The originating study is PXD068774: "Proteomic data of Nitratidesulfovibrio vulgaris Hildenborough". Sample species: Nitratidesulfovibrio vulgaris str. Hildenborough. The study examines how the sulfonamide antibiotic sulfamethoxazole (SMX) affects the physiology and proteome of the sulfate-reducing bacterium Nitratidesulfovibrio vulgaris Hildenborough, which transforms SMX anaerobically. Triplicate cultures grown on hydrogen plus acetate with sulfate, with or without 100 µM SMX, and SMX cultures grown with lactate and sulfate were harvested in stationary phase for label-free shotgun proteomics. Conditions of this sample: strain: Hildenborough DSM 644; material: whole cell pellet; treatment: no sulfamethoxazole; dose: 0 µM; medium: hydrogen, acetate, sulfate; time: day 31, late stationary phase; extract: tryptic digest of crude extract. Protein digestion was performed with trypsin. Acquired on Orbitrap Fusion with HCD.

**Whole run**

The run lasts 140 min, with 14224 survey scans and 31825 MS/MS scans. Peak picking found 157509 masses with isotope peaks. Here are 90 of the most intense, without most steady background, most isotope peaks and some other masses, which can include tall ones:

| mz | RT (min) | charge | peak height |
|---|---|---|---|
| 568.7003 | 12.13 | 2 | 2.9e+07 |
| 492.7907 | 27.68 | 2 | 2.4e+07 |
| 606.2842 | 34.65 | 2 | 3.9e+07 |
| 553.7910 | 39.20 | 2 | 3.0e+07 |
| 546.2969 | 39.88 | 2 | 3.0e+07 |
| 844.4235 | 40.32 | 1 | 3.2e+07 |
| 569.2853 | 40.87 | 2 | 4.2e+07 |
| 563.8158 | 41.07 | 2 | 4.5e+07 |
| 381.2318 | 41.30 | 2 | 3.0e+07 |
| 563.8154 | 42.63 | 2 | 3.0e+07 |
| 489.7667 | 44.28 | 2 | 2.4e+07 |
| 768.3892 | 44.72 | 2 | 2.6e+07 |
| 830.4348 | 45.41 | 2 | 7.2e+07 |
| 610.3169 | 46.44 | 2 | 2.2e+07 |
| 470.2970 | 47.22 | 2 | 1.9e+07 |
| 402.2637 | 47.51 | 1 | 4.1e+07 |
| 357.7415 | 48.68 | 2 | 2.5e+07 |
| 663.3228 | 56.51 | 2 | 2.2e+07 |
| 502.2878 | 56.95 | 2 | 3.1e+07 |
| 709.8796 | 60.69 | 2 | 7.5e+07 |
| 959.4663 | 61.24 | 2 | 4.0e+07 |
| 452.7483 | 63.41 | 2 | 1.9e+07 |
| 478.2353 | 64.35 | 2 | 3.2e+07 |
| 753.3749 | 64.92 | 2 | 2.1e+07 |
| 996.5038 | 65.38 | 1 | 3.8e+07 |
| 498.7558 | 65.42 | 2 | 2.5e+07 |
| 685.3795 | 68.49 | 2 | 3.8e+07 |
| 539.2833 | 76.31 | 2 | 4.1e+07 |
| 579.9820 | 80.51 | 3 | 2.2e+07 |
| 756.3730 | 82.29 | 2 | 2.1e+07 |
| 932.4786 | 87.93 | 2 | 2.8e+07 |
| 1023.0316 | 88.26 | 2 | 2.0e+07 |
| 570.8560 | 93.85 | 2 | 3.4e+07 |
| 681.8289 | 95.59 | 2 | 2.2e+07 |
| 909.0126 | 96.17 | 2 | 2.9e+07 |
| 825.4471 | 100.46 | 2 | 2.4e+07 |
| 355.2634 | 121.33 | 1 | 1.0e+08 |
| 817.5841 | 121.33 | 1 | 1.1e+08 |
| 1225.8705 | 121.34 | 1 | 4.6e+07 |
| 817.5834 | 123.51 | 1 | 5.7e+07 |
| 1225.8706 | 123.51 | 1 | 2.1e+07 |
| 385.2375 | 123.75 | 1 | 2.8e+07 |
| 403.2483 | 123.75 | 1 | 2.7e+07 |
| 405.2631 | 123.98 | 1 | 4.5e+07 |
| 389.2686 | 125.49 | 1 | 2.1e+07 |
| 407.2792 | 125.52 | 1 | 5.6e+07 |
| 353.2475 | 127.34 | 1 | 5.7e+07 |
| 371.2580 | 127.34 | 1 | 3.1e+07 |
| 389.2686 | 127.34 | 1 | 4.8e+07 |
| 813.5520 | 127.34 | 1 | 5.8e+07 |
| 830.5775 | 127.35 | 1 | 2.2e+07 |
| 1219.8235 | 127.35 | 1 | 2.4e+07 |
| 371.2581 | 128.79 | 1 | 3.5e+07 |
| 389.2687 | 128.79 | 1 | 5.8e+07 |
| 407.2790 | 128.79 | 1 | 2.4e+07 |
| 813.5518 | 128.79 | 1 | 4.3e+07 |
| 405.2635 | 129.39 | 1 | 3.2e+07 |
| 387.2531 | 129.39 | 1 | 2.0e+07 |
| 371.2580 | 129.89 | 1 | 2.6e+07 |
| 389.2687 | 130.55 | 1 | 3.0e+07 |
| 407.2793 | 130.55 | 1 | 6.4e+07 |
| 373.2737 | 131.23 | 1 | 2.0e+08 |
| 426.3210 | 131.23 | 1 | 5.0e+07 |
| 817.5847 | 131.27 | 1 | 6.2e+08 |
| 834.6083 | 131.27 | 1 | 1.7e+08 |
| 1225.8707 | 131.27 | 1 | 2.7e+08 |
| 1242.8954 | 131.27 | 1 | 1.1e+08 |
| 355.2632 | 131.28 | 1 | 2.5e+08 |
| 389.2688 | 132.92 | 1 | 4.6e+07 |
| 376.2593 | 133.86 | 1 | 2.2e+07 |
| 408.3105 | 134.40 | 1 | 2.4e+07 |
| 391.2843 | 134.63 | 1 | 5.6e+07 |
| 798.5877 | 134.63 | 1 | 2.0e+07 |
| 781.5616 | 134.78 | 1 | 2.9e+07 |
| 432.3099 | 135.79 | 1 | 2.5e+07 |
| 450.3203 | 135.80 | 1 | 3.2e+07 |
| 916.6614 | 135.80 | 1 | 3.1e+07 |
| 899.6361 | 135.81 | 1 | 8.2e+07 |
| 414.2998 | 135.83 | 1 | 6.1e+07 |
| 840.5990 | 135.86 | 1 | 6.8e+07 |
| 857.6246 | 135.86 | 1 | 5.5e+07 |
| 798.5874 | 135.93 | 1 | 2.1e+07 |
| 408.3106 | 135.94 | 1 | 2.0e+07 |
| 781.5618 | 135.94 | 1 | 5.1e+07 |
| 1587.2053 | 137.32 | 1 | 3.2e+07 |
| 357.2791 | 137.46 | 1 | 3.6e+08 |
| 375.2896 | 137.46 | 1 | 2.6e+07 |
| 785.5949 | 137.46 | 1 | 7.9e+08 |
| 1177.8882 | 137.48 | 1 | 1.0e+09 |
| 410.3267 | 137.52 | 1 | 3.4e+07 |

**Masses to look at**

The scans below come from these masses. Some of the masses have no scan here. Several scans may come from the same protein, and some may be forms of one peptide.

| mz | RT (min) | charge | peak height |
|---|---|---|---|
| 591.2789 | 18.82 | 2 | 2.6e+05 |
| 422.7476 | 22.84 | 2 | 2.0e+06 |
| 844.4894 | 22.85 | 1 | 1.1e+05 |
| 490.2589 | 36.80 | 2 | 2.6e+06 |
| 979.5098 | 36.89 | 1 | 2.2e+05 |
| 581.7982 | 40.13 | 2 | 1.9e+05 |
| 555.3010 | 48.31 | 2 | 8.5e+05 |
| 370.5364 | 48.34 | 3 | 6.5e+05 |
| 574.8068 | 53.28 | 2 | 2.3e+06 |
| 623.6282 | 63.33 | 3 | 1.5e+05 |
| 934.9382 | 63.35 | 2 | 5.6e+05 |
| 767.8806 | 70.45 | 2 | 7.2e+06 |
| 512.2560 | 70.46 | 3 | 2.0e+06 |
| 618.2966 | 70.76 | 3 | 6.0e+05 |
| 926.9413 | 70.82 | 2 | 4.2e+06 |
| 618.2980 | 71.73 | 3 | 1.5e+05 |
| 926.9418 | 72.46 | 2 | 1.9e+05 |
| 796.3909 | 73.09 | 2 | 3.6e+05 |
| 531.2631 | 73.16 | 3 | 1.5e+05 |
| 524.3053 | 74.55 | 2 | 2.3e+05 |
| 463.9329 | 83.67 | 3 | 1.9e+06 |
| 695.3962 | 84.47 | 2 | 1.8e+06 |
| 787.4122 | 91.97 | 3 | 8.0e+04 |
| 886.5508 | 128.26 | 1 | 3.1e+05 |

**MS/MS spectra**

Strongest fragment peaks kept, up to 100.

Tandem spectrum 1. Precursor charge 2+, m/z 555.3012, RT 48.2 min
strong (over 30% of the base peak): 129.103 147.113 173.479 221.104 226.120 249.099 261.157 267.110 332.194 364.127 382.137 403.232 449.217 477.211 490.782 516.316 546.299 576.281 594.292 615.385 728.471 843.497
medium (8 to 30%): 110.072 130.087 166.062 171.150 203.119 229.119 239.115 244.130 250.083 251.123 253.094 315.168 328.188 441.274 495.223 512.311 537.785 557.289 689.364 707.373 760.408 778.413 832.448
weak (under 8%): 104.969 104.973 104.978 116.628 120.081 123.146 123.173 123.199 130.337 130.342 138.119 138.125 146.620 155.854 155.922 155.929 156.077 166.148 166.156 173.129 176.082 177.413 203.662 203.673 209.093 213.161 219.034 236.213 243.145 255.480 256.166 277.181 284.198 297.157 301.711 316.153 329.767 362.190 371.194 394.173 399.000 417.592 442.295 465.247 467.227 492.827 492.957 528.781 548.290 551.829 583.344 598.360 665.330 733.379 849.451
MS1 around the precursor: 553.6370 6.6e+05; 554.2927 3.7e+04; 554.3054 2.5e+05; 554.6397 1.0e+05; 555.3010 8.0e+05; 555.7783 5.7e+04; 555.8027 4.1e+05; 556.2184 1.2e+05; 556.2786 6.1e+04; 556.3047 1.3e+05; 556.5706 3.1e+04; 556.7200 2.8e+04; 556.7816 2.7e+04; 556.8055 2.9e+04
Best match: EHDIVLAANK - 99%
From: ATP synthase F0, B' subunit, putative (DVU_0780, Q72DZ9)
Interpreted peaks: 147.113 (y1), 261.157 (y2), 332.194 (y3), 403.232 (y4), 516.316 (y5), 615.385 (y6), 728.471 (y7), 843.497 (y8), 490.782 (y9++), 267.110 (b2), 382.137 (b3), 495.223 (b4), 594.292 (b5), 707.373 (b6), 778.413 (b7), 849.451 (b8), 129.103 (y1-H2O), 130.087 (y1-NH3), 243.145 (y2-H2O), 244.130 (y2-NH3), 315.168 (y3-NH3), 598.360 (y6-NH3), 249.099 (b2-H2O), 364.127 (b3-H2O), 477.211 (b4-H2O), 576.281 (b5-H2O), 689.364 (b6-H2O), 760.408 (b7-H2O), 239.115 (a2), 467.227 (a4), 546.299 (parent-H2O++), 213.161 (IV internal), 229.119 (DI internal), 253.094 (HD internal), 256.166 (LAA internal), 284.198 (VLA internal), 328.188 (DIV internal), 441.274 (DIVL internal), 465.247 (HDIV internal), 110.072 (Imm-H)

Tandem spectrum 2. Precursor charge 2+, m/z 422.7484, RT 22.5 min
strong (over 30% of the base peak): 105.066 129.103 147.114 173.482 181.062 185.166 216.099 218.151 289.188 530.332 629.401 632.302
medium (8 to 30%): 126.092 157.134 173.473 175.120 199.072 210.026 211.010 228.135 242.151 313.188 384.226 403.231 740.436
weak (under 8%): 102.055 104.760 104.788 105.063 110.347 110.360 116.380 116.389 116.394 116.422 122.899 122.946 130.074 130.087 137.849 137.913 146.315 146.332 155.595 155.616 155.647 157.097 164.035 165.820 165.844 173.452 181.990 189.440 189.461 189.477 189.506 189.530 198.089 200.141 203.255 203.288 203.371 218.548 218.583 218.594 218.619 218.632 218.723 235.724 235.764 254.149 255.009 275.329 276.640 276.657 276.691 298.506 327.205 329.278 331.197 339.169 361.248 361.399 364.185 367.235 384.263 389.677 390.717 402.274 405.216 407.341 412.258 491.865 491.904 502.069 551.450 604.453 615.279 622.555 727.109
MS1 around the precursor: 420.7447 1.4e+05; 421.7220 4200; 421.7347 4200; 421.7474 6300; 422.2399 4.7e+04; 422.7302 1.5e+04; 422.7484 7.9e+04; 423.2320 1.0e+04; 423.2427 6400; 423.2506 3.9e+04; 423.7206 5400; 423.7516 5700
Best match: SQVGALAAK - 99%
From: ATP synthase F0, B' subunit, putative (DVU_0780, Q72DZ9)
Interpreted peaks: 147.114 (y1), 218.151 (y2), 289.188 (y3), 402.274 (y4), 530.332 (y6), 629.401 (y7), 216.099 (b2), 129.103 (y1-H2O), 130.087 (y1-NH3), 200.141 (y2-H2O), 384.263 (y4-H2O), 740.436 (y8-NH3), 198.089 (b2-H2O), 199.072 (b2-NH3), 228.135 (VGA internal), 242.151 (GAL internal), 313.188 (GALA internal), 327.205 (ALAA internal)

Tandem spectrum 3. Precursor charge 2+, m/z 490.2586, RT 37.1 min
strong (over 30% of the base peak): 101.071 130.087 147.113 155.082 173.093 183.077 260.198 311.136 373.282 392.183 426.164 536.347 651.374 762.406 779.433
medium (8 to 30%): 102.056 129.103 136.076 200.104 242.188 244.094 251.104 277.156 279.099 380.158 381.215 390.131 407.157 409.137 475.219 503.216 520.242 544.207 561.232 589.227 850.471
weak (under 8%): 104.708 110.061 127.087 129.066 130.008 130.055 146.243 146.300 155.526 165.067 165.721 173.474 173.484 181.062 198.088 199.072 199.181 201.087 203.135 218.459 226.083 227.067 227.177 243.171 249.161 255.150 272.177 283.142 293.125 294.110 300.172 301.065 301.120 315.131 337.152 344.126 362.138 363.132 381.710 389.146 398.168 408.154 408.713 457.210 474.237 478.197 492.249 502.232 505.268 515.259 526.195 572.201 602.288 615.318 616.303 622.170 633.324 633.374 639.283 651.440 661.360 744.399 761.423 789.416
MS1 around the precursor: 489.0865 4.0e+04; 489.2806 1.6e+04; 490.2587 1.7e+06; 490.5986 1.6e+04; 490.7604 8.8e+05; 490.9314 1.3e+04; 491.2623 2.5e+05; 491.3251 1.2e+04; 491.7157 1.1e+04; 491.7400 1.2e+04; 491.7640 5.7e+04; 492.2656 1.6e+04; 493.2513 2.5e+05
Best match: EAQDYLLK - 99%
From: ATP synthase F0, B' subunit, putative (DVU_0780, Q72DZ9)
Interpreted peaks: 147.113 (y1), 260.198 (y2), 373.282 (y3), 536.347 (y4), 651.374 (y5), 779.433 (y6), 850.471 (y7), 201.087 (b2), 129.103 (y1-H2O), 130.087 (y1-NH3), 242.188 (y2-H2O), 243.171 (y2-NH3), 761.423 (y6-H2O), 762.406 (y6-NH3), 381.215 (y6-H2O++), 381.710 (y6-NH3++), 183.077 (b2-H2O), 311.136 (b3-H2O), 426.164 (b4-H2O), 589.227 (b5-H2O), 102.056 (a1), 173.093 (a2), 199.181 (LL-CO internal), 200.104 (AQ internal), 227.177 (LL internal), 244.094 (QD internal), 249.161 (YL-CO internal), 251.104 (DY-CO internal), 277.156 (YL internal), 279.099 (DY internal), 315.131 (AQD internal), 392.183 (DYL internal), 407.157 (QDY internal), 478.197 (AQDY internal), 505.268 (DYLL internal), 520.242 (QDYL internal), 101.071 (Imm-Q), 136.076 (Imm-Y)

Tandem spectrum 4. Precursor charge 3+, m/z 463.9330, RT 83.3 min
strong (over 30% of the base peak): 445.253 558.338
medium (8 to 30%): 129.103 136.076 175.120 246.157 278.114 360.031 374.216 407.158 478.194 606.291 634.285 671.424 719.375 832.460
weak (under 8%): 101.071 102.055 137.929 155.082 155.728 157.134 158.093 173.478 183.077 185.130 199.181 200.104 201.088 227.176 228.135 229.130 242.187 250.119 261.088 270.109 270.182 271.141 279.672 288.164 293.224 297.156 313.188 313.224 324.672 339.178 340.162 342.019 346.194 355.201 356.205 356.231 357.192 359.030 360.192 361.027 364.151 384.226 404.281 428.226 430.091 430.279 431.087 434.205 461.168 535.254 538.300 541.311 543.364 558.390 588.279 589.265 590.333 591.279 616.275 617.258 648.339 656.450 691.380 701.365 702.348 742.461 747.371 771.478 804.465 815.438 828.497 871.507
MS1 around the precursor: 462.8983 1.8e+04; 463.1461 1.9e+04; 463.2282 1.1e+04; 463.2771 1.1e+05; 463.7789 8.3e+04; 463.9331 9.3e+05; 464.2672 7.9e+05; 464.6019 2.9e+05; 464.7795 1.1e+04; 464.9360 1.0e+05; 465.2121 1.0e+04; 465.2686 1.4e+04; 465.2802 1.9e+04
Best match: IKNYEAILAQAR - 99%
From: ATP synthase F0, B' subunit, putative (DVU_0780, Q72DZ9)
Interpreted peaks: 175.120 (y1), 246.157 (y2), 374.216 (y3), 445.253 (y4), 558.338 (y5), 279.672 (y5++), 671.424 (y6), 742.461 (y7), 871.507 (y8), 242.187 (b2), 356.231 (b3), 648.339 (b5), 324.672 (b5++), 719.375 (b6), 360.192 (b6++), 832.460 (b7), 158.093 (y1-NH3), 229.130 (y2-NH3), 356.205 (y3-H2O), 357.192 (y3-NH3), 428.226 (y4-NH3), 541.311 (y5-NH3), 701.365 (b6-H2O), 702.348 (b6-NH3), 815.438 (b7-NH3), 691.380 (a6), 804.465 (a7), 157.134 (AI-CO internal), 183.077 (EA-H2O internal), 185.130 (AI internal), 199.181 (IL-CO internal), 200.104 (AQ internal), 201.088 (EA internal), 227.176 (IL internal), 250.119 (NY-CO internal), 271.141 (AQA internal), 278.114 (NY internal), 313.188 (LAQ internal), 364.151 (YEA internal), 384.226 (LAQA internal), 407.158 (NYE internal), 478.194 (NYEA internal), 535.254 (KNYE internal), 101.071 (Imm-Q), 102.055 (Imm-E), 136.076 (Imm-Y)

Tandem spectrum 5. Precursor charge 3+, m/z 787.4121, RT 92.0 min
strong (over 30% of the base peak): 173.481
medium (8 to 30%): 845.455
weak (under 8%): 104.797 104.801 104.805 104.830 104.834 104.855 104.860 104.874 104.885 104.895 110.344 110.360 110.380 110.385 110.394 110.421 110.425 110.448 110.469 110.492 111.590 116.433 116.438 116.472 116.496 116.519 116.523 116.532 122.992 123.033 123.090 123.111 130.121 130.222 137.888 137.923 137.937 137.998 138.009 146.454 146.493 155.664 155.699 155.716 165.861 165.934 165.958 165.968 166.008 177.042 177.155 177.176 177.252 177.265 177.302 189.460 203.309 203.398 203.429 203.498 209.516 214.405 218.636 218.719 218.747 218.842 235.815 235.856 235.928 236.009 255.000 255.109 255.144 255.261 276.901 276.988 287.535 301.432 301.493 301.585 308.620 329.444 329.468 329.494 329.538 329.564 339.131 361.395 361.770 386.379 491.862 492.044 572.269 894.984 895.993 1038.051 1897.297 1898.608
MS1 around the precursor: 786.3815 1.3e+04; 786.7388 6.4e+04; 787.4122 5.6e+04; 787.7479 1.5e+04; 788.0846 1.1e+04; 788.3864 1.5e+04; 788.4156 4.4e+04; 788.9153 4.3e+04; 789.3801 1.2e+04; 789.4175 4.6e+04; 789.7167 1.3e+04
Best match: ADVSAQVATAMDSLRSQVGALAAK - 60%; or something else - 40%
From: ATP synthase F0, B' subunit, putative (DVU_0780, Q72DZ9), if the peptide is right
Interpreted peaks: 845.455 (y17++), 894.984 (y18++), 1038.051 (y21++), 572.269 (b6)

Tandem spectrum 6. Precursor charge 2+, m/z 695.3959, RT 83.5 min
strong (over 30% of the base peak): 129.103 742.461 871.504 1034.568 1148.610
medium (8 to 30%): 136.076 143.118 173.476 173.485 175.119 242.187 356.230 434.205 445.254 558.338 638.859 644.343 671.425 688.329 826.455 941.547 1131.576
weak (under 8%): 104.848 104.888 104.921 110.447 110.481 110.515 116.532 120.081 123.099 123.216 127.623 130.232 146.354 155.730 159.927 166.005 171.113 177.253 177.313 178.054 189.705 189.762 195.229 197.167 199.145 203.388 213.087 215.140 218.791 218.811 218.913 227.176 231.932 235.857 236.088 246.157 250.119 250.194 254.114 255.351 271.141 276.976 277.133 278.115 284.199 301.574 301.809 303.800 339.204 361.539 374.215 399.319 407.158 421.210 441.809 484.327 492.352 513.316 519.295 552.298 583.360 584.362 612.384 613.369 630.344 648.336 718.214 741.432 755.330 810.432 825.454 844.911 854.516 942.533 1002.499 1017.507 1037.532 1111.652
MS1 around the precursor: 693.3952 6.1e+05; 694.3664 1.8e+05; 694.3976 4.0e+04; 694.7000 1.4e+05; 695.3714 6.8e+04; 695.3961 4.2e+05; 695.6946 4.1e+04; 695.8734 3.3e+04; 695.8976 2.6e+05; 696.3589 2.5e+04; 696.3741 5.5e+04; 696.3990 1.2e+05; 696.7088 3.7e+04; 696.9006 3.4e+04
Same neutral mass as scan 4, at another charge and at about the same time. The peaks in common include that scan's y1, y2, y3, y4, y5, y6, y7 and y8.
Best match: IKNYEAILAQAR - 99%
From: ATP synthase F0, B' subunit, putative (DVU_0780, Q72DZ9)
Interpreted peaks: 175.119 (y1), 246.157 (y2), 374.215 (y3), 445.254 (y4), 558.338 (y5), 671.425 (y6), 742.461 (y7), 871.504 (y8), 1034.568 (y9), 1148.610 (y10), 638.859 (y11++), 242.187 (b2), 356.230 (b3), 519.295 (b4), 648.336 (b5), 1131.576 (y10-NH3), 630.344 (y11-NH3++), 339.204 (b3-NH3), 227.176 (IL internal), 250.119 (NY-CO internal), 271.141 (AQA internal), 278.115 (NY internal), 407.158 (NYE internal), 136.076 (Imm-Y)

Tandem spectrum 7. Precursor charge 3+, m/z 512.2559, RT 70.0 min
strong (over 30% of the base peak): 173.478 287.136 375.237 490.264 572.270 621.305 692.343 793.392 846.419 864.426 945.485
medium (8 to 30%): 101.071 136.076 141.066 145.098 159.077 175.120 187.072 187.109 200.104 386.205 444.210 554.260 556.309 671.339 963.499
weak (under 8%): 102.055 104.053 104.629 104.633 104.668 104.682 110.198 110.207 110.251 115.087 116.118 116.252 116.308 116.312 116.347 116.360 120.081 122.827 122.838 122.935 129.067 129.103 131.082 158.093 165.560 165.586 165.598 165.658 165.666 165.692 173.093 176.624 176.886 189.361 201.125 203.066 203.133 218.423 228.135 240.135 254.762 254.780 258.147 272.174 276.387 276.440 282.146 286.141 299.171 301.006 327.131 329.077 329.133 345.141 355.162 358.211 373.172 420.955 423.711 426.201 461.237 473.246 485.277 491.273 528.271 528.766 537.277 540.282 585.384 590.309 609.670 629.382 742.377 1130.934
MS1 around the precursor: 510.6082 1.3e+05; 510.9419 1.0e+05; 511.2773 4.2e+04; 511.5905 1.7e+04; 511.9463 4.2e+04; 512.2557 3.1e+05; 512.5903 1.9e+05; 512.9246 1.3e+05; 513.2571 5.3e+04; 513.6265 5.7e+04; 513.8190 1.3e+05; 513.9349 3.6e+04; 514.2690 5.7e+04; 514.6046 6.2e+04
Best match: ADVSAQVATAMDSLR - 99%
From: ATP synthase F0, B' subunit, putative (DVU_0780, Q72DZ9)
Interpreted peaks: 175.120 (y1), 375.237 (y3), 490.264 (y4), 621.305 (y5), 692.343 (y6), 793.392 (y7), 864.426 (y8), 963.499 (y9), 187.072 (b2), 286.141 (b3), 373.172 (b4), 444.210 (b5), 572.270 (b6), 671.339 (b7), 742.377 (b8), 158.093 (y1-NH3), 358.211 (y3-NH3), 846.419 (y8-H2O), 423.711 (y8-H2O++), 945.485 (y9-H2O), 473.246 (y9-H2O++), 537.277 (y10-H2O++), 355.162 (b4-H2O), 426.201 (b5-H2O), 554.260 (b6-H2O), 159.077 (a2), 258.147 (a3), 145.098 (AT-CO internal), 173.093 (AT internal), 187.109 (VS internal), 200.104 (AQ internal), 201.125 (SL internal), 203.066 (DS internal), 228.135 (QV internal), 287.136 (SAQ internal), 299.171 (AQV internal), 386.205 (VSAQ internal), 101.071 (Imm-Q), 104.053 (Imm-M)

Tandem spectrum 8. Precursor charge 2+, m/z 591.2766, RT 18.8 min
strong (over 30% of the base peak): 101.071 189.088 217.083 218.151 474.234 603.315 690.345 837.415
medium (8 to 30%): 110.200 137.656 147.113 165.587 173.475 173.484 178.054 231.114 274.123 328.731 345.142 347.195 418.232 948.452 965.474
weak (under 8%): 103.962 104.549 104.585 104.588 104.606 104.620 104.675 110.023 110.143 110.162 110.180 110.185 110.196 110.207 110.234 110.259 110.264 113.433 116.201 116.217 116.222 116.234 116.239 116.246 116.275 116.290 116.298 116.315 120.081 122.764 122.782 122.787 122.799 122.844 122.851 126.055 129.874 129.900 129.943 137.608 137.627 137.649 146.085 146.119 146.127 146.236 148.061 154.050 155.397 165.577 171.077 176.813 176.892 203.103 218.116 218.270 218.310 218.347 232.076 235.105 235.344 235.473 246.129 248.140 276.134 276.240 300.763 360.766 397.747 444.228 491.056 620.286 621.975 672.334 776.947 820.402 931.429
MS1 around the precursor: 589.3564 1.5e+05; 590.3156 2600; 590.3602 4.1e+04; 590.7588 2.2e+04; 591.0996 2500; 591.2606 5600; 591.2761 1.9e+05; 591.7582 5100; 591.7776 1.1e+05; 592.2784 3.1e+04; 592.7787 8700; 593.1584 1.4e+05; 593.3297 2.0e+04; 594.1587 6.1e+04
Best match: SEQFSGQAEAK - 99%
From: ATP synthase F0, B' subunit, putative (DVU_0780, Q72DZ9)
Interpreted peaks: 147.113 (y1), 218.151 (y2), 347.195 (y3), 418.232 (y4), 603.315 (y6), 690.345 (y7), 837.415 (y8), 965.474 (y9), 217.083 (b2), 345.142 (b3), 672.334 (y7-H2O), 948.452 (y9-NH3), 474.234 (y9-H2O++), 189.088 (a2), 248.140 (QF-CO internal), 276.134 (QF internal), 101.071 (Imm-Q), 120.081 (Imm-F)

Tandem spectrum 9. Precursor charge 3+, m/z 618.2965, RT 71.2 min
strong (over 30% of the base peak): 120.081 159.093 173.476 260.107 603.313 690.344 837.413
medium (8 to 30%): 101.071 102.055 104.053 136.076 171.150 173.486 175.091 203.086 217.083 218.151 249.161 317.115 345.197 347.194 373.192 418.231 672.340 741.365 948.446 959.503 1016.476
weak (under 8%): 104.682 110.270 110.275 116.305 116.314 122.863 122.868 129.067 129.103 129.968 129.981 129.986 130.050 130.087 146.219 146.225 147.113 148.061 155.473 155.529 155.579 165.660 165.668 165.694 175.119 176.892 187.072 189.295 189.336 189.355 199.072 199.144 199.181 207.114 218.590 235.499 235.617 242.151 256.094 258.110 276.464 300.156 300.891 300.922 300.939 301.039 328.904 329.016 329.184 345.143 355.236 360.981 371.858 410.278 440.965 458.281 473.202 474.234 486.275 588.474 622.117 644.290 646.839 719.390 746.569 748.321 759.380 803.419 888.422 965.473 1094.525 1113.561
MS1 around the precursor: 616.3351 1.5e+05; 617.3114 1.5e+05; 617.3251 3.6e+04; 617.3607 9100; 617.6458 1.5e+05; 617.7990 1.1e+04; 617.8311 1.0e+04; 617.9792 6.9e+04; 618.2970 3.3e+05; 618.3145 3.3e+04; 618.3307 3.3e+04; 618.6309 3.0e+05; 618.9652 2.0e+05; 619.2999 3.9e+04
Compared with scan 8, this peptide measures about 671.33 Da heavier. Recurring here: that scan's y1, y2, y3, y4, y6, y7, y8 and y9. Moved by the same mass: scan 8's b2 to 888.422 (b9 here), b3 to 1016.476 (b10 here).
Best match: MAGLLGESEQFSGQAEAK - 99%
From: ATP synthase F0, B' subunit, putative (DVU_0780, Q72DZ9)
Interpreted peaks: 147.113 (y1), 218.151 (y2), 347.194 (y3), 418.231 (y4), 603.313 (y6), 690.344 (y7), 837.413 (y8), 965.473 (y9), 1094.525 (y10), 203.086 (b2), 260.107 (b3), 373.192 (b4), 486.275 (b5), 672.340 (b7), 759.380 (b8), 888.422 (b9), 1016.476 (b10), 129.103 (y1-H2O), 130.087 (y1-NH3), 329.184 (y3-H2O), 948.446 (y9-NH3), 474.234 (y9-H2O++), 741.365 (b8-H2O), 175.091 (a2), 345.197 (a4), 458.281 (a5), 129.067 (AG internal), 187.072 (GE internal), 199.072 (ES-H2O internal), 217.083 (ES internal), 242.151 (AGL internal), 258.110 (EQ internal), 300.156 (LGE internal), 345.143 (SEQ internal), 355.236 (AGLL internal), 101.071 (Imm-Q), 102.055 (Imm-E), 104.053 (Imm-M), 120.081 (Imm-F)

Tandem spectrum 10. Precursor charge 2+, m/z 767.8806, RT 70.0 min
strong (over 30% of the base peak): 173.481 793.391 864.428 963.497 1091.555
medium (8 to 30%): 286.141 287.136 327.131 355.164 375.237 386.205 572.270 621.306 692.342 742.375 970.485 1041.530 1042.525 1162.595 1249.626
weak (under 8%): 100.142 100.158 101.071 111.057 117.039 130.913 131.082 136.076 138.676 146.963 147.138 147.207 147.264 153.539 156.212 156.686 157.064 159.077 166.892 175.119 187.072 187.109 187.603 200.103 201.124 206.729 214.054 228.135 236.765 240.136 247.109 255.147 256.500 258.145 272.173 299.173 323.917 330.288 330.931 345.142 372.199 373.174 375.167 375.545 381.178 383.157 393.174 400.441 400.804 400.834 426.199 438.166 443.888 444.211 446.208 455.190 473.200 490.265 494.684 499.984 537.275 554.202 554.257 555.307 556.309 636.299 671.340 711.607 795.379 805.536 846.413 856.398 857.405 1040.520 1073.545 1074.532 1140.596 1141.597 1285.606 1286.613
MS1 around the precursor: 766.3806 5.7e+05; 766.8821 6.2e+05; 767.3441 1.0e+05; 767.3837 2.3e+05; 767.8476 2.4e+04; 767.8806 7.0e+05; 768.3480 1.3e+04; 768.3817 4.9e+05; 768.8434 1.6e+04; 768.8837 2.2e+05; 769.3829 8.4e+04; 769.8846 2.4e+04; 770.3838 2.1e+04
Same neutral mass as scan 7, in a different charge state and at about the same time. Shared peaks include that scan's y1, y3, y4, y5, y6, y7, y8 and y9.
Best match: ADVSAQVATAMDSLR - 99%
From: ATP synthase F0, B' subunit, putative (DVU_0780, Q72DZ9)
Interpreted peaks: 175.119 (y1), 375.237 (y3), 490.265 (y4), 621.306 (y5), 692.342 (y6), 793.391 (y7), 864.428 (y8), 963.497 (y9), 1091.555 (y10), 1162.595 (y11), 1249.626 (y12), 187.072 (b2), 286.141 (b3), 373.174 (b4), 444.211 (b5), 572.270 (b6), 671.340 (b7), 742.375 (b8), 846.413 (y8-H2O), 1073.545 (y10-H2O), 1074.532 (y10-NH3), 537.275 (y10-H2O++), 355.164 (b4-H2O), 426.199 (b5-H2O), 554.257 (b6-H2O), 159.077 (a2), 258.145 (a3), 187.109 (VS internal), 200.103 (AQ internal), 201.124 (SL internal), 228.135 (QV internal), 287.136 (SAQ internal), 299.173 (AQV internal), 386.205 (VSAQ internal), 101.071 (Imm-Q)

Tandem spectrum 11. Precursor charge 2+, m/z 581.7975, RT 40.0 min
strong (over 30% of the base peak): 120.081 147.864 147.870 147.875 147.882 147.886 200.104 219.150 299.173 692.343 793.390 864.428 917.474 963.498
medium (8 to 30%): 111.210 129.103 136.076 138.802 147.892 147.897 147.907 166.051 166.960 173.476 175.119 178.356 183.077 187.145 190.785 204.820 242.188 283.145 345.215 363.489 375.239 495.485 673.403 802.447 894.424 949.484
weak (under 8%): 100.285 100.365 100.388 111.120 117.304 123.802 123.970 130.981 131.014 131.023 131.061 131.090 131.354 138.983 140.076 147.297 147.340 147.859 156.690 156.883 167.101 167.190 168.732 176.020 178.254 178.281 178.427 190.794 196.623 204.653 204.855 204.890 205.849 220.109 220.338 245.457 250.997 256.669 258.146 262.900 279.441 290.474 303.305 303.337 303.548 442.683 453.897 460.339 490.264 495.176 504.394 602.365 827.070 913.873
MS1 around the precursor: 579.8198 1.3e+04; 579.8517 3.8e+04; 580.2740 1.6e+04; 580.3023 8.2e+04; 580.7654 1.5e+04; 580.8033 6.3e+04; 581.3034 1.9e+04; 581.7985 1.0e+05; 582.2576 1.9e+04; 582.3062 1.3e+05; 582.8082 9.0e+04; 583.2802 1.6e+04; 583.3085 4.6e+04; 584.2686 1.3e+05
Compared with scan 7, this peptide measures about 372.17 Da lighter. The peaks in common include that scan's y1, y3, y4, y6, y7, y8 and y9. Shifted by that mass: that scan's b6 to 200.104 (b2 here), b7 to 299.173 (b3 here).
Best match: AQVATAMDSLR - 99%
From: ATP synthase F0, B' subunit, putative (DVU_0780, Q72DZ9)
Interpreted peaks: 175.119 (y1), 375.239 (y3), 490.264 (y4), 692.343 (y6), 793.390 (y7), 864.428 (y8), 963.498 (y9), 200.104 (b2), 299.173 (b3), 183.077 (b2-NH3)

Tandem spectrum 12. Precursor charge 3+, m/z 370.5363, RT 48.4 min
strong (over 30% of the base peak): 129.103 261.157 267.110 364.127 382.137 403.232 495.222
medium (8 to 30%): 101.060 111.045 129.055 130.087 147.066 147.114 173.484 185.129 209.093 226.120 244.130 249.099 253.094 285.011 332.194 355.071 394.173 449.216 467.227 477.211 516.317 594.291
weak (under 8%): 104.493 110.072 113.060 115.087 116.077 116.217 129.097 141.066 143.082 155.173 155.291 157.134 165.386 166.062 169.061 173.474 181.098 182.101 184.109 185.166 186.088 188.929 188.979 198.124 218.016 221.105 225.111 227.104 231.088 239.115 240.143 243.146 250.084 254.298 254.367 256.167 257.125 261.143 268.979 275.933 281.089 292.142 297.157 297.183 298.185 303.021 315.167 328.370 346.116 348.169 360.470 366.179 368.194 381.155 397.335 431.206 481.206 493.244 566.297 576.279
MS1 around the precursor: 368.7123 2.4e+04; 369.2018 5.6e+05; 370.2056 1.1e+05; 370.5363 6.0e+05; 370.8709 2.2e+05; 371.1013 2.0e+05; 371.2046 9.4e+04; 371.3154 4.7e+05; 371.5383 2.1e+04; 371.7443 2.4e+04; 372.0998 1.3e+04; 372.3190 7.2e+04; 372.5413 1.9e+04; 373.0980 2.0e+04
The same neutral mass as scan 1, in a different charge state and at about the same time. Shared peaks include that scan's b3, b4, b5, y1, y2, y3, y4 and y5.
Best match: EHDIVLAANK - 99%
From: ATP synthase F0, B' subunit, putative (DVU_0780, Q72DZ9)
Interpreted peaks: 147.114 (y1), 261.157 (y2), 332.194 (y3), 403.232 (y4), 516.317 (y5), 267.110 (b2), 382.137 (b3), 495.222 (b4), 594.291 (b5), 129.103 (y1-H2O), 130.087 (y1-NH3), 243.146 (y2-H2O), 244.130 (y2-NH3), 315.167 (y3-NH3), 249.099 (b2-H2O), 364.127 (b3-H2O), 477.211 (b4-H2O), 576.279 (b5-H2O), 239.115 (a2), 467.227 (a4), 566.297 (a5), 115.087 (AA-CO internal), 143.082 (AA internal), 157.134 (LA-CO internal), 185.129 (LA internal), 186.088 (AN internal), 253.094 (HD internal), 256.167 (LAA internal), 257.125 (AAN internal), 366.179 (HDI internal), 110.072 (Imm-H)

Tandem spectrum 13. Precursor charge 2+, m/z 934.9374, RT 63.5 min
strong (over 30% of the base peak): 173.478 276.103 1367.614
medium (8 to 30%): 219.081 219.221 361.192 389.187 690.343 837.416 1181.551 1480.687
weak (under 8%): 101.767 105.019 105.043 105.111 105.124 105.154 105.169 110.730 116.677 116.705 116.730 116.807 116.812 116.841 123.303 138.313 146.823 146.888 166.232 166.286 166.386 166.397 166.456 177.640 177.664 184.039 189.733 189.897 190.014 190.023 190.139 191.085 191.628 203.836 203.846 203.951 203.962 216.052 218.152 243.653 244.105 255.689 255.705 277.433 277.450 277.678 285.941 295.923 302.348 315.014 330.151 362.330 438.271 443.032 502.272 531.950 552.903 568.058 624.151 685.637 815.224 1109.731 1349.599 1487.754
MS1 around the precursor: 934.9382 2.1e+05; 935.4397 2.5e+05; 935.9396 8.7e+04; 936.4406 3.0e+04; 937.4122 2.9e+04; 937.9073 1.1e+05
Relative to scan 9, the neutral mass is about 15.99 Da heavier. Recurring here: scan 9's y2, y7 and y8. Shifted by that mass: scan 9's b2 to 219.081, b3 to 276.103, b4 to 389.187, b5 to 502.272.
Best match: M(+15.99)AGLLGESEQFSGQAEAK - 90%
From: ATP synthase F0, B' subunit, putative (DVU_0780, Q72DZ9)
Interpreted peaks: 218.152 (y2), 690.343 (y7), 837.416 (y8), 1181.551 (y11), 1367.614 (y13), 1480.687 (y14), 219.081 (b2), 276.103 (b3), 389.187 (b4), 502.272 (b5), 1349.599 (y13-H2O), 438.271 (b5-CH4SO), 191.085 (a2), 361.192 (a4)

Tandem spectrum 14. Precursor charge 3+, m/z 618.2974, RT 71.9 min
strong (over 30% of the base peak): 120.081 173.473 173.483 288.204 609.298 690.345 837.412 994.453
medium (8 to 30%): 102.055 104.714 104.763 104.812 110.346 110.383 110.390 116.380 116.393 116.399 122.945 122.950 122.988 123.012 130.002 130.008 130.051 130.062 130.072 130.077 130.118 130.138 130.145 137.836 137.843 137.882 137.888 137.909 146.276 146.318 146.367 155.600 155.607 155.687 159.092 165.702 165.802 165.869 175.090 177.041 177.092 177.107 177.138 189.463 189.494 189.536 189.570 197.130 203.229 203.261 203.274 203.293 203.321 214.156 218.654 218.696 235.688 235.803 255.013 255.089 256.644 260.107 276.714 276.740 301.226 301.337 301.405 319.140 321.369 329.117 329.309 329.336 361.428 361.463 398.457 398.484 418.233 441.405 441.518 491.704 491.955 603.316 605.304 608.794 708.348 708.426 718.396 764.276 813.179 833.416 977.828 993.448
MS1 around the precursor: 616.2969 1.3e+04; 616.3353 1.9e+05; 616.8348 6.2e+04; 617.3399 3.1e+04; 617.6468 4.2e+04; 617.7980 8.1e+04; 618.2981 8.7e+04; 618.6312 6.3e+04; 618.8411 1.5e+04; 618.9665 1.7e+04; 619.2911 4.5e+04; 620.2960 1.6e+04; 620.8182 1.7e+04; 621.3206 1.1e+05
Same precursor as scan 9. Recurring here: that scan's b3, y4, y6, y7 and y8.
Best match: MAGLLGESEQFSGQAEAK - 90%
From: ATP synthase F0, B' subunit, putative (DVU_0780, Q72DZ9)
Interpreted peaks: 418.233 (y4), 603.316 (y6), 690.345 (y7), 837.412 (y8), 260.107 (b3), 175.090 (a2), 102.055 (Imm-E), 120.081 (Imm-F)

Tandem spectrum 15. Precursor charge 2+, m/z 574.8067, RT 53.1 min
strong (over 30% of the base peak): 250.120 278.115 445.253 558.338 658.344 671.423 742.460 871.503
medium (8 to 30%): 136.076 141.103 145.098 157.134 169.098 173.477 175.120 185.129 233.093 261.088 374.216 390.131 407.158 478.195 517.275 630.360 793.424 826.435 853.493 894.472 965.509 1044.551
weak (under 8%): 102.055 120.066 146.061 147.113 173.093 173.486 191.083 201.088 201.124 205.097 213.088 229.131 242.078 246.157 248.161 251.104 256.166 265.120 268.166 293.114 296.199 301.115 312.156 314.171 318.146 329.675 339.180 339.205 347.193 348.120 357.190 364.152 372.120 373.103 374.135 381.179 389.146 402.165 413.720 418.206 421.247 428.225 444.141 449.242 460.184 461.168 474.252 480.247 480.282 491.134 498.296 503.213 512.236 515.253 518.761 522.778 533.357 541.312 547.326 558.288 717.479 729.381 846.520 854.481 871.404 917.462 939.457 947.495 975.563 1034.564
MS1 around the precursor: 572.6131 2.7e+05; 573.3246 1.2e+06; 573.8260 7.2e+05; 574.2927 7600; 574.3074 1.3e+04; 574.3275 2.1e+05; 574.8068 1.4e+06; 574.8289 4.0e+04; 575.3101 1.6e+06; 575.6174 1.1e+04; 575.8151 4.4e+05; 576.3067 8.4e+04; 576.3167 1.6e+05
Compared with scan 4, the neutral mass is about 241.18 Da lighter. The peaks in common include scan 4's y1, y2, y3, y4, y5, y6, y7 and y8. Moved by the same mass: that scan's b5 to 407.158 (b3 here), b6 to 478.195 (b4 here).
Best match: NYEAILAQAR - 99%
From: ATP synthase F0, B' subunit, putative (DVU_0780, Q72DZ9)
Interpreted peaks: 175.120 (y1), 246.157 (y2), 374.216 (y3), 445.253 (y4), 558.338 (y5), 671.423 (y6), 742.460 (y7), 871.503 (y8), 1034.564 (y9), 278.115 (b2), 407.158 (b3), 478.195 (b4), 229.131 (y2-NH3), 357.190 (y3-NH3), 428.225 (y4-NH3), 541.312 (y5-NH3), 853.493 (y8-H2O), 854.481 (y8-NH3), 261.088 (b2-NH3), 389.146 (b3-H2O), 390.131 (b3-NH3), 460.184 (b4-H2O), 461.168 (b4-NH3), 250.120 (a2), 157.134 (AI-CO internal), 173.093 (EA-CO internal), 185.129 (AI internal), 201.088 (EA internal), 265.120 (YE-CO internal), 293.114 (YE internal), 314.171 (EAI internal), 364.152 (YEA internal), 102.055 (Imm-E), 136.076 (Imm-Y)

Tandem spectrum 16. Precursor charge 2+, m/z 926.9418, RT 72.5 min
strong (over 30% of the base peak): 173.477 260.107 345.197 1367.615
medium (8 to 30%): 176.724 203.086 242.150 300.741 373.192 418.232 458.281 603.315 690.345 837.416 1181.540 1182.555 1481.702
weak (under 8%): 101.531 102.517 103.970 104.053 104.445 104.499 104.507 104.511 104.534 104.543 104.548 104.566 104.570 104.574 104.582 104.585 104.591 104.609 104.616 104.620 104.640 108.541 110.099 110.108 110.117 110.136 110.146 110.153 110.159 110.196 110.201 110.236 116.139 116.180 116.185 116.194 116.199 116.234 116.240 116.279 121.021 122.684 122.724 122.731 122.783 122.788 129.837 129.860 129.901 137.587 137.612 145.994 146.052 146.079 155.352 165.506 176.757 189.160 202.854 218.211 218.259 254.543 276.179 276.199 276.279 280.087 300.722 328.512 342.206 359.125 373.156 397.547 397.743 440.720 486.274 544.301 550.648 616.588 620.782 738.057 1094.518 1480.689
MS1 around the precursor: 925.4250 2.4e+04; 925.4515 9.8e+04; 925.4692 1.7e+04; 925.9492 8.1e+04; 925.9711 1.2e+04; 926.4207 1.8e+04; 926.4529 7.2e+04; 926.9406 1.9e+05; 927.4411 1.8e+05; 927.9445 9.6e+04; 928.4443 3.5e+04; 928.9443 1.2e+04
Same neutral mass as scan 14, in a different charge state. Recurring here: that scan's b3, y4, y6, y7 and y8.
Best match: MAGLLGESEQFSGQAEAK - 99%
From: ATP synthase F0, B' subunit, putative (DVU_0780, Q72DZ9)
Interpreted peaks: 418.232 (y4), 603.315 (y6), 690.345 (y7), 837.416 (y8), 1094.518 (y10), 1181.540 (y11), 1367.615 (y13), 1480.689 (y14), 203.086 (b2), 260.107 (b3), 373.192 (b4), 486.274 (b5), 345.197 (a4), 458.281 (a5), 242.150 (AGL internal), 104.053 (Imm-M), 1481.702 (y14 M+1)

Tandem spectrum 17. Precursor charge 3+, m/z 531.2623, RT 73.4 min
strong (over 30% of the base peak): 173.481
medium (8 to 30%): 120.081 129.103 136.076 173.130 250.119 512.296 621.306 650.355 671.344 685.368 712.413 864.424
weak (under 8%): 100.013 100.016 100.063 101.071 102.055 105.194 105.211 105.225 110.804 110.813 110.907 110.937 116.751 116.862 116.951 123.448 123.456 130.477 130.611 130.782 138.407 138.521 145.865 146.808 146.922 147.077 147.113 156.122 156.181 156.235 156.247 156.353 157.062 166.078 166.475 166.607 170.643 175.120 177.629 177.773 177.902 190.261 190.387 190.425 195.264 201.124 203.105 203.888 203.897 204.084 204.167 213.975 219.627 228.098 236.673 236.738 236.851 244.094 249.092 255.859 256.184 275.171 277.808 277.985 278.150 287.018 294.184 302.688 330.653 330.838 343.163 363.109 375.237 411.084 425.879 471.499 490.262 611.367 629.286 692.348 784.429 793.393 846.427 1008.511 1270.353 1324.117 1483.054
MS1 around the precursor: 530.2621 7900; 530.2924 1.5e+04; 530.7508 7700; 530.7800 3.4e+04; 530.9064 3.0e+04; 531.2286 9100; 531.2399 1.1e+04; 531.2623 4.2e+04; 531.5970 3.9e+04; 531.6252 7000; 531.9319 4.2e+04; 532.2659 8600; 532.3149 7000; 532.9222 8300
Best match: (+57.02)-ADVSAQVATAMDSLR - 35%; or something else - 65%
From: ATP synthase F0, B' subunit, putative (DVU_0780, Q72DZ9), if the peptide is right
Interpreted peaks: 175.120 (y1), 375.237 (y3), 490.262 (y4), 621.306 (y5), 692.348 (y6), 793.393 (y7), 864.424 (y8), 244.094 (b2), 343.163 (b3), 629.286 (b6), 846.427 (y8-H2O), 101.071 (a1)

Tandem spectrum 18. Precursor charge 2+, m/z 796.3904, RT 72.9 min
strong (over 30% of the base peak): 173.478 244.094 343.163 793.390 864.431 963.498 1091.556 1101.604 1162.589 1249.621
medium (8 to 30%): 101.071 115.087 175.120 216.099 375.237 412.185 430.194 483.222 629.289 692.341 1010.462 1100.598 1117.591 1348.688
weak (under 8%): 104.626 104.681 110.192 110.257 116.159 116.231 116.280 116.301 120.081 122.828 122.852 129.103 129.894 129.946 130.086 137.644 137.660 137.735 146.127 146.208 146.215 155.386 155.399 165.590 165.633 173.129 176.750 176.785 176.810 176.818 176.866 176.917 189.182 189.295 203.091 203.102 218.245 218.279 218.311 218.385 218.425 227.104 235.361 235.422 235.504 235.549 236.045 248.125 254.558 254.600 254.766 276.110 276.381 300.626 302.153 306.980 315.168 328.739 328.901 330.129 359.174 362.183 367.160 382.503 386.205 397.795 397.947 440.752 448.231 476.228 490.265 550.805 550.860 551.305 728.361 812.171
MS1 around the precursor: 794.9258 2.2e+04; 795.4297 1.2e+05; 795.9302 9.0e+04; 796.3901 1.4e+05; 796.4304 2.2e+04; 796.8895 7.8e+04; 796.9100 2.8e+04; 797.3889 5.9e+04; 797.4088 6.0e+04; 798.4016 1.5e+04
Compared with scan 10, this peptide measures about 57.02 Da heavier. The peaks in common include scan 10's y4, y6, y7, y8, y9, y10, y11 and y12. Moved by the same mass: that scan's b2 to 244.094, b3 to 343.163, b4 to 430.194, b6 to 629.289, b7 to 728.361.
Best match: (+57.02)-ADVSAQVATAMDSLR - 70%; or something else - 30%
From: ATP synthase F0, B' subunit, putative (DVU_0780, Q72DZ9), if the peptide is right
Interpreted peaks: 175.120 (y1), 375.237 (y3), 490.265 (y4), 692.341 (y6), 793.390 (y7), 864.431 (y8), 963.498 (y9), 1091.556 (y10), 1162.589 (y11), 1249.621 (y12), 1348.688 (y13), 244.094 (b2), 343.163 (b3), 430.194 (b4), 629.289 (b6), 728.361 (b7), 412.185 (b4-H2O), 483.222 (b5-H2O), 101.071 (a1), 216.099 (a2), 315.168 (a3), 386.205 (VSAQ internal)

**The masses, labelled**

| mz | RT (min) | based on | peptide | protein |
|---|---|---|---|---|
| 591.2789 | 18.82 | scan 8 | SEQFSGQAEAK | ATP synthase F0, B' subunit, putative (Q72DZ9) |
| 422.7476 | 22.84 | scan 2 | SQVGALAAK | ATP synthase F0, B' subunit, putative (Q72DZ9) |
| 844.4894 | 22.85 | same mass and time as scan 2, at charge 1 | SQVGALAAK | ATP synthase F0, B' subunit, putative (Q72DZ9) |
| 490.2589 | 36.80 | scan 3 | EAQDYLLK | ATP synthase F0, B' subunit, putative (Q72DZ9) |
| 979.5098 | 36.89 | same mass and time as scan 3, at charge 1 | EAQDYLLK | ATP synthase F0, B' subunit, putative (Q72DZ9) |
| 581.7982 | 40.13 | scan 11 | AQVATAMDSLR | ATP synthase F0, B' subunit, putative (Q72DZ9) |
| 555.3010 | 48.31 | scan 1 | EHDIVLAANK | ATP synthase F0, B' subunit, putative (Q72DZ9) |
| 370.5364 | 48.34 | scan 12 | EHDIVLAANK | ATP synthase F0, B' subunit, putative (Q72DZ9) |
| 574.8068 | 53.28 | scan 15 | NYEAILAQAR | ATP synthase F0, B' subunit, putative (Q72DZ9) |
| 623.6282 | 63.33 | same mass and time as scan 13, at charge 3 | M(+15.99)AGLLGESEQFSGQAEAK | ATP synthase F0, B' subunit, putative (Q72DZ9) |
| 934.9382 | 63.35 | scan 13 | M(+15.99)AGLLGESEQFSGQAEAK | ATP synthase F0, B' subunit, putative (Q72DZ9) |
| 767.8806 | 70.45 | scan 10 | ADVSAQVATAMDSLR | ATP synthase F0, B' subunit, putative (Q72DZ9) |
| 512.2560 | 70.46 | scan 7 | ADVSAQVATAMDSLR | ATP synthase F0, B' subunit, putative (Q72DZ9) |
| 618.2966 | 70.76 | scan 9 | MAGLLGESEQFSGQAEAK | ATP synthase F0, B' subunit, putative (Q72DZ9) |
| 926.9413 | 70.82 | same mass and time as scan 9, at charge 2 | MAGLLGESEQFSGQAEAK | ATP synthase F0, B' subunit, putative (Q72DZ9) |
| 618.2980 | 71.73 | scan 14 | MAGLLGESEQFSGQAEAK | ATP synthase F0, B' subunit, putative (Q72DZ9) |
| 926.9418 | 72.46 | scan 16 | MAGLLGESEQFSGQAEAK | ATP synthase F0, B' subunit, putative (Q72DZ9) |
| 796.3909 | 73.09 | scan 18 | (+57.02)-ADVSAQVATAMDSLR (uncertain) | ATP synthase F0, B' subunit, putative (Q72DZ9), if the peptide is right |
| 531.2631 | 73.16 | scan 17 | (+57.02)-ADVSAQVATAMDSLR (only a guess) | ATP synthase F0, B' subunit, putative (Q72DZ9), if the peptide is right |
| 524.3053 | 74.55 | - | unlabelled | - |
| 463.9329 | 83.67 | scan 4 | IKNYEAILAQAR | ATP synthase F0, B' subunit, putative (Q72DZ9) |
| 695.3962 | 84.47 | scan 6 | IKNYEAILAQAR | ATP synthase F0, B' subunit, putative (Q72DZ9) |
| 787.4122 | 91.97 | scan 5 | ADVSAQVATAMDSLRSQVGALAAK (uncertain) | ATP synthase F0, B' subunit, putative (Q72DZ9), if the peptide is right |
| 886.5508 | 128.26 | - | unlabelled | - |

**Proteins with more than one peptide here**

- Scans 1, 2, 3, 4, 6, 7, 8, 9, 10, 11, 12, 13, 14, 15 and 16: 9 peptides of ATP synthase F0, B' subunit, putative (DVU_0780, Q72DZ9). These scans cover residues 34-63, 81-98 and 101-124 of its 131 residues. Scans 5, 17 and 18 may belong here too.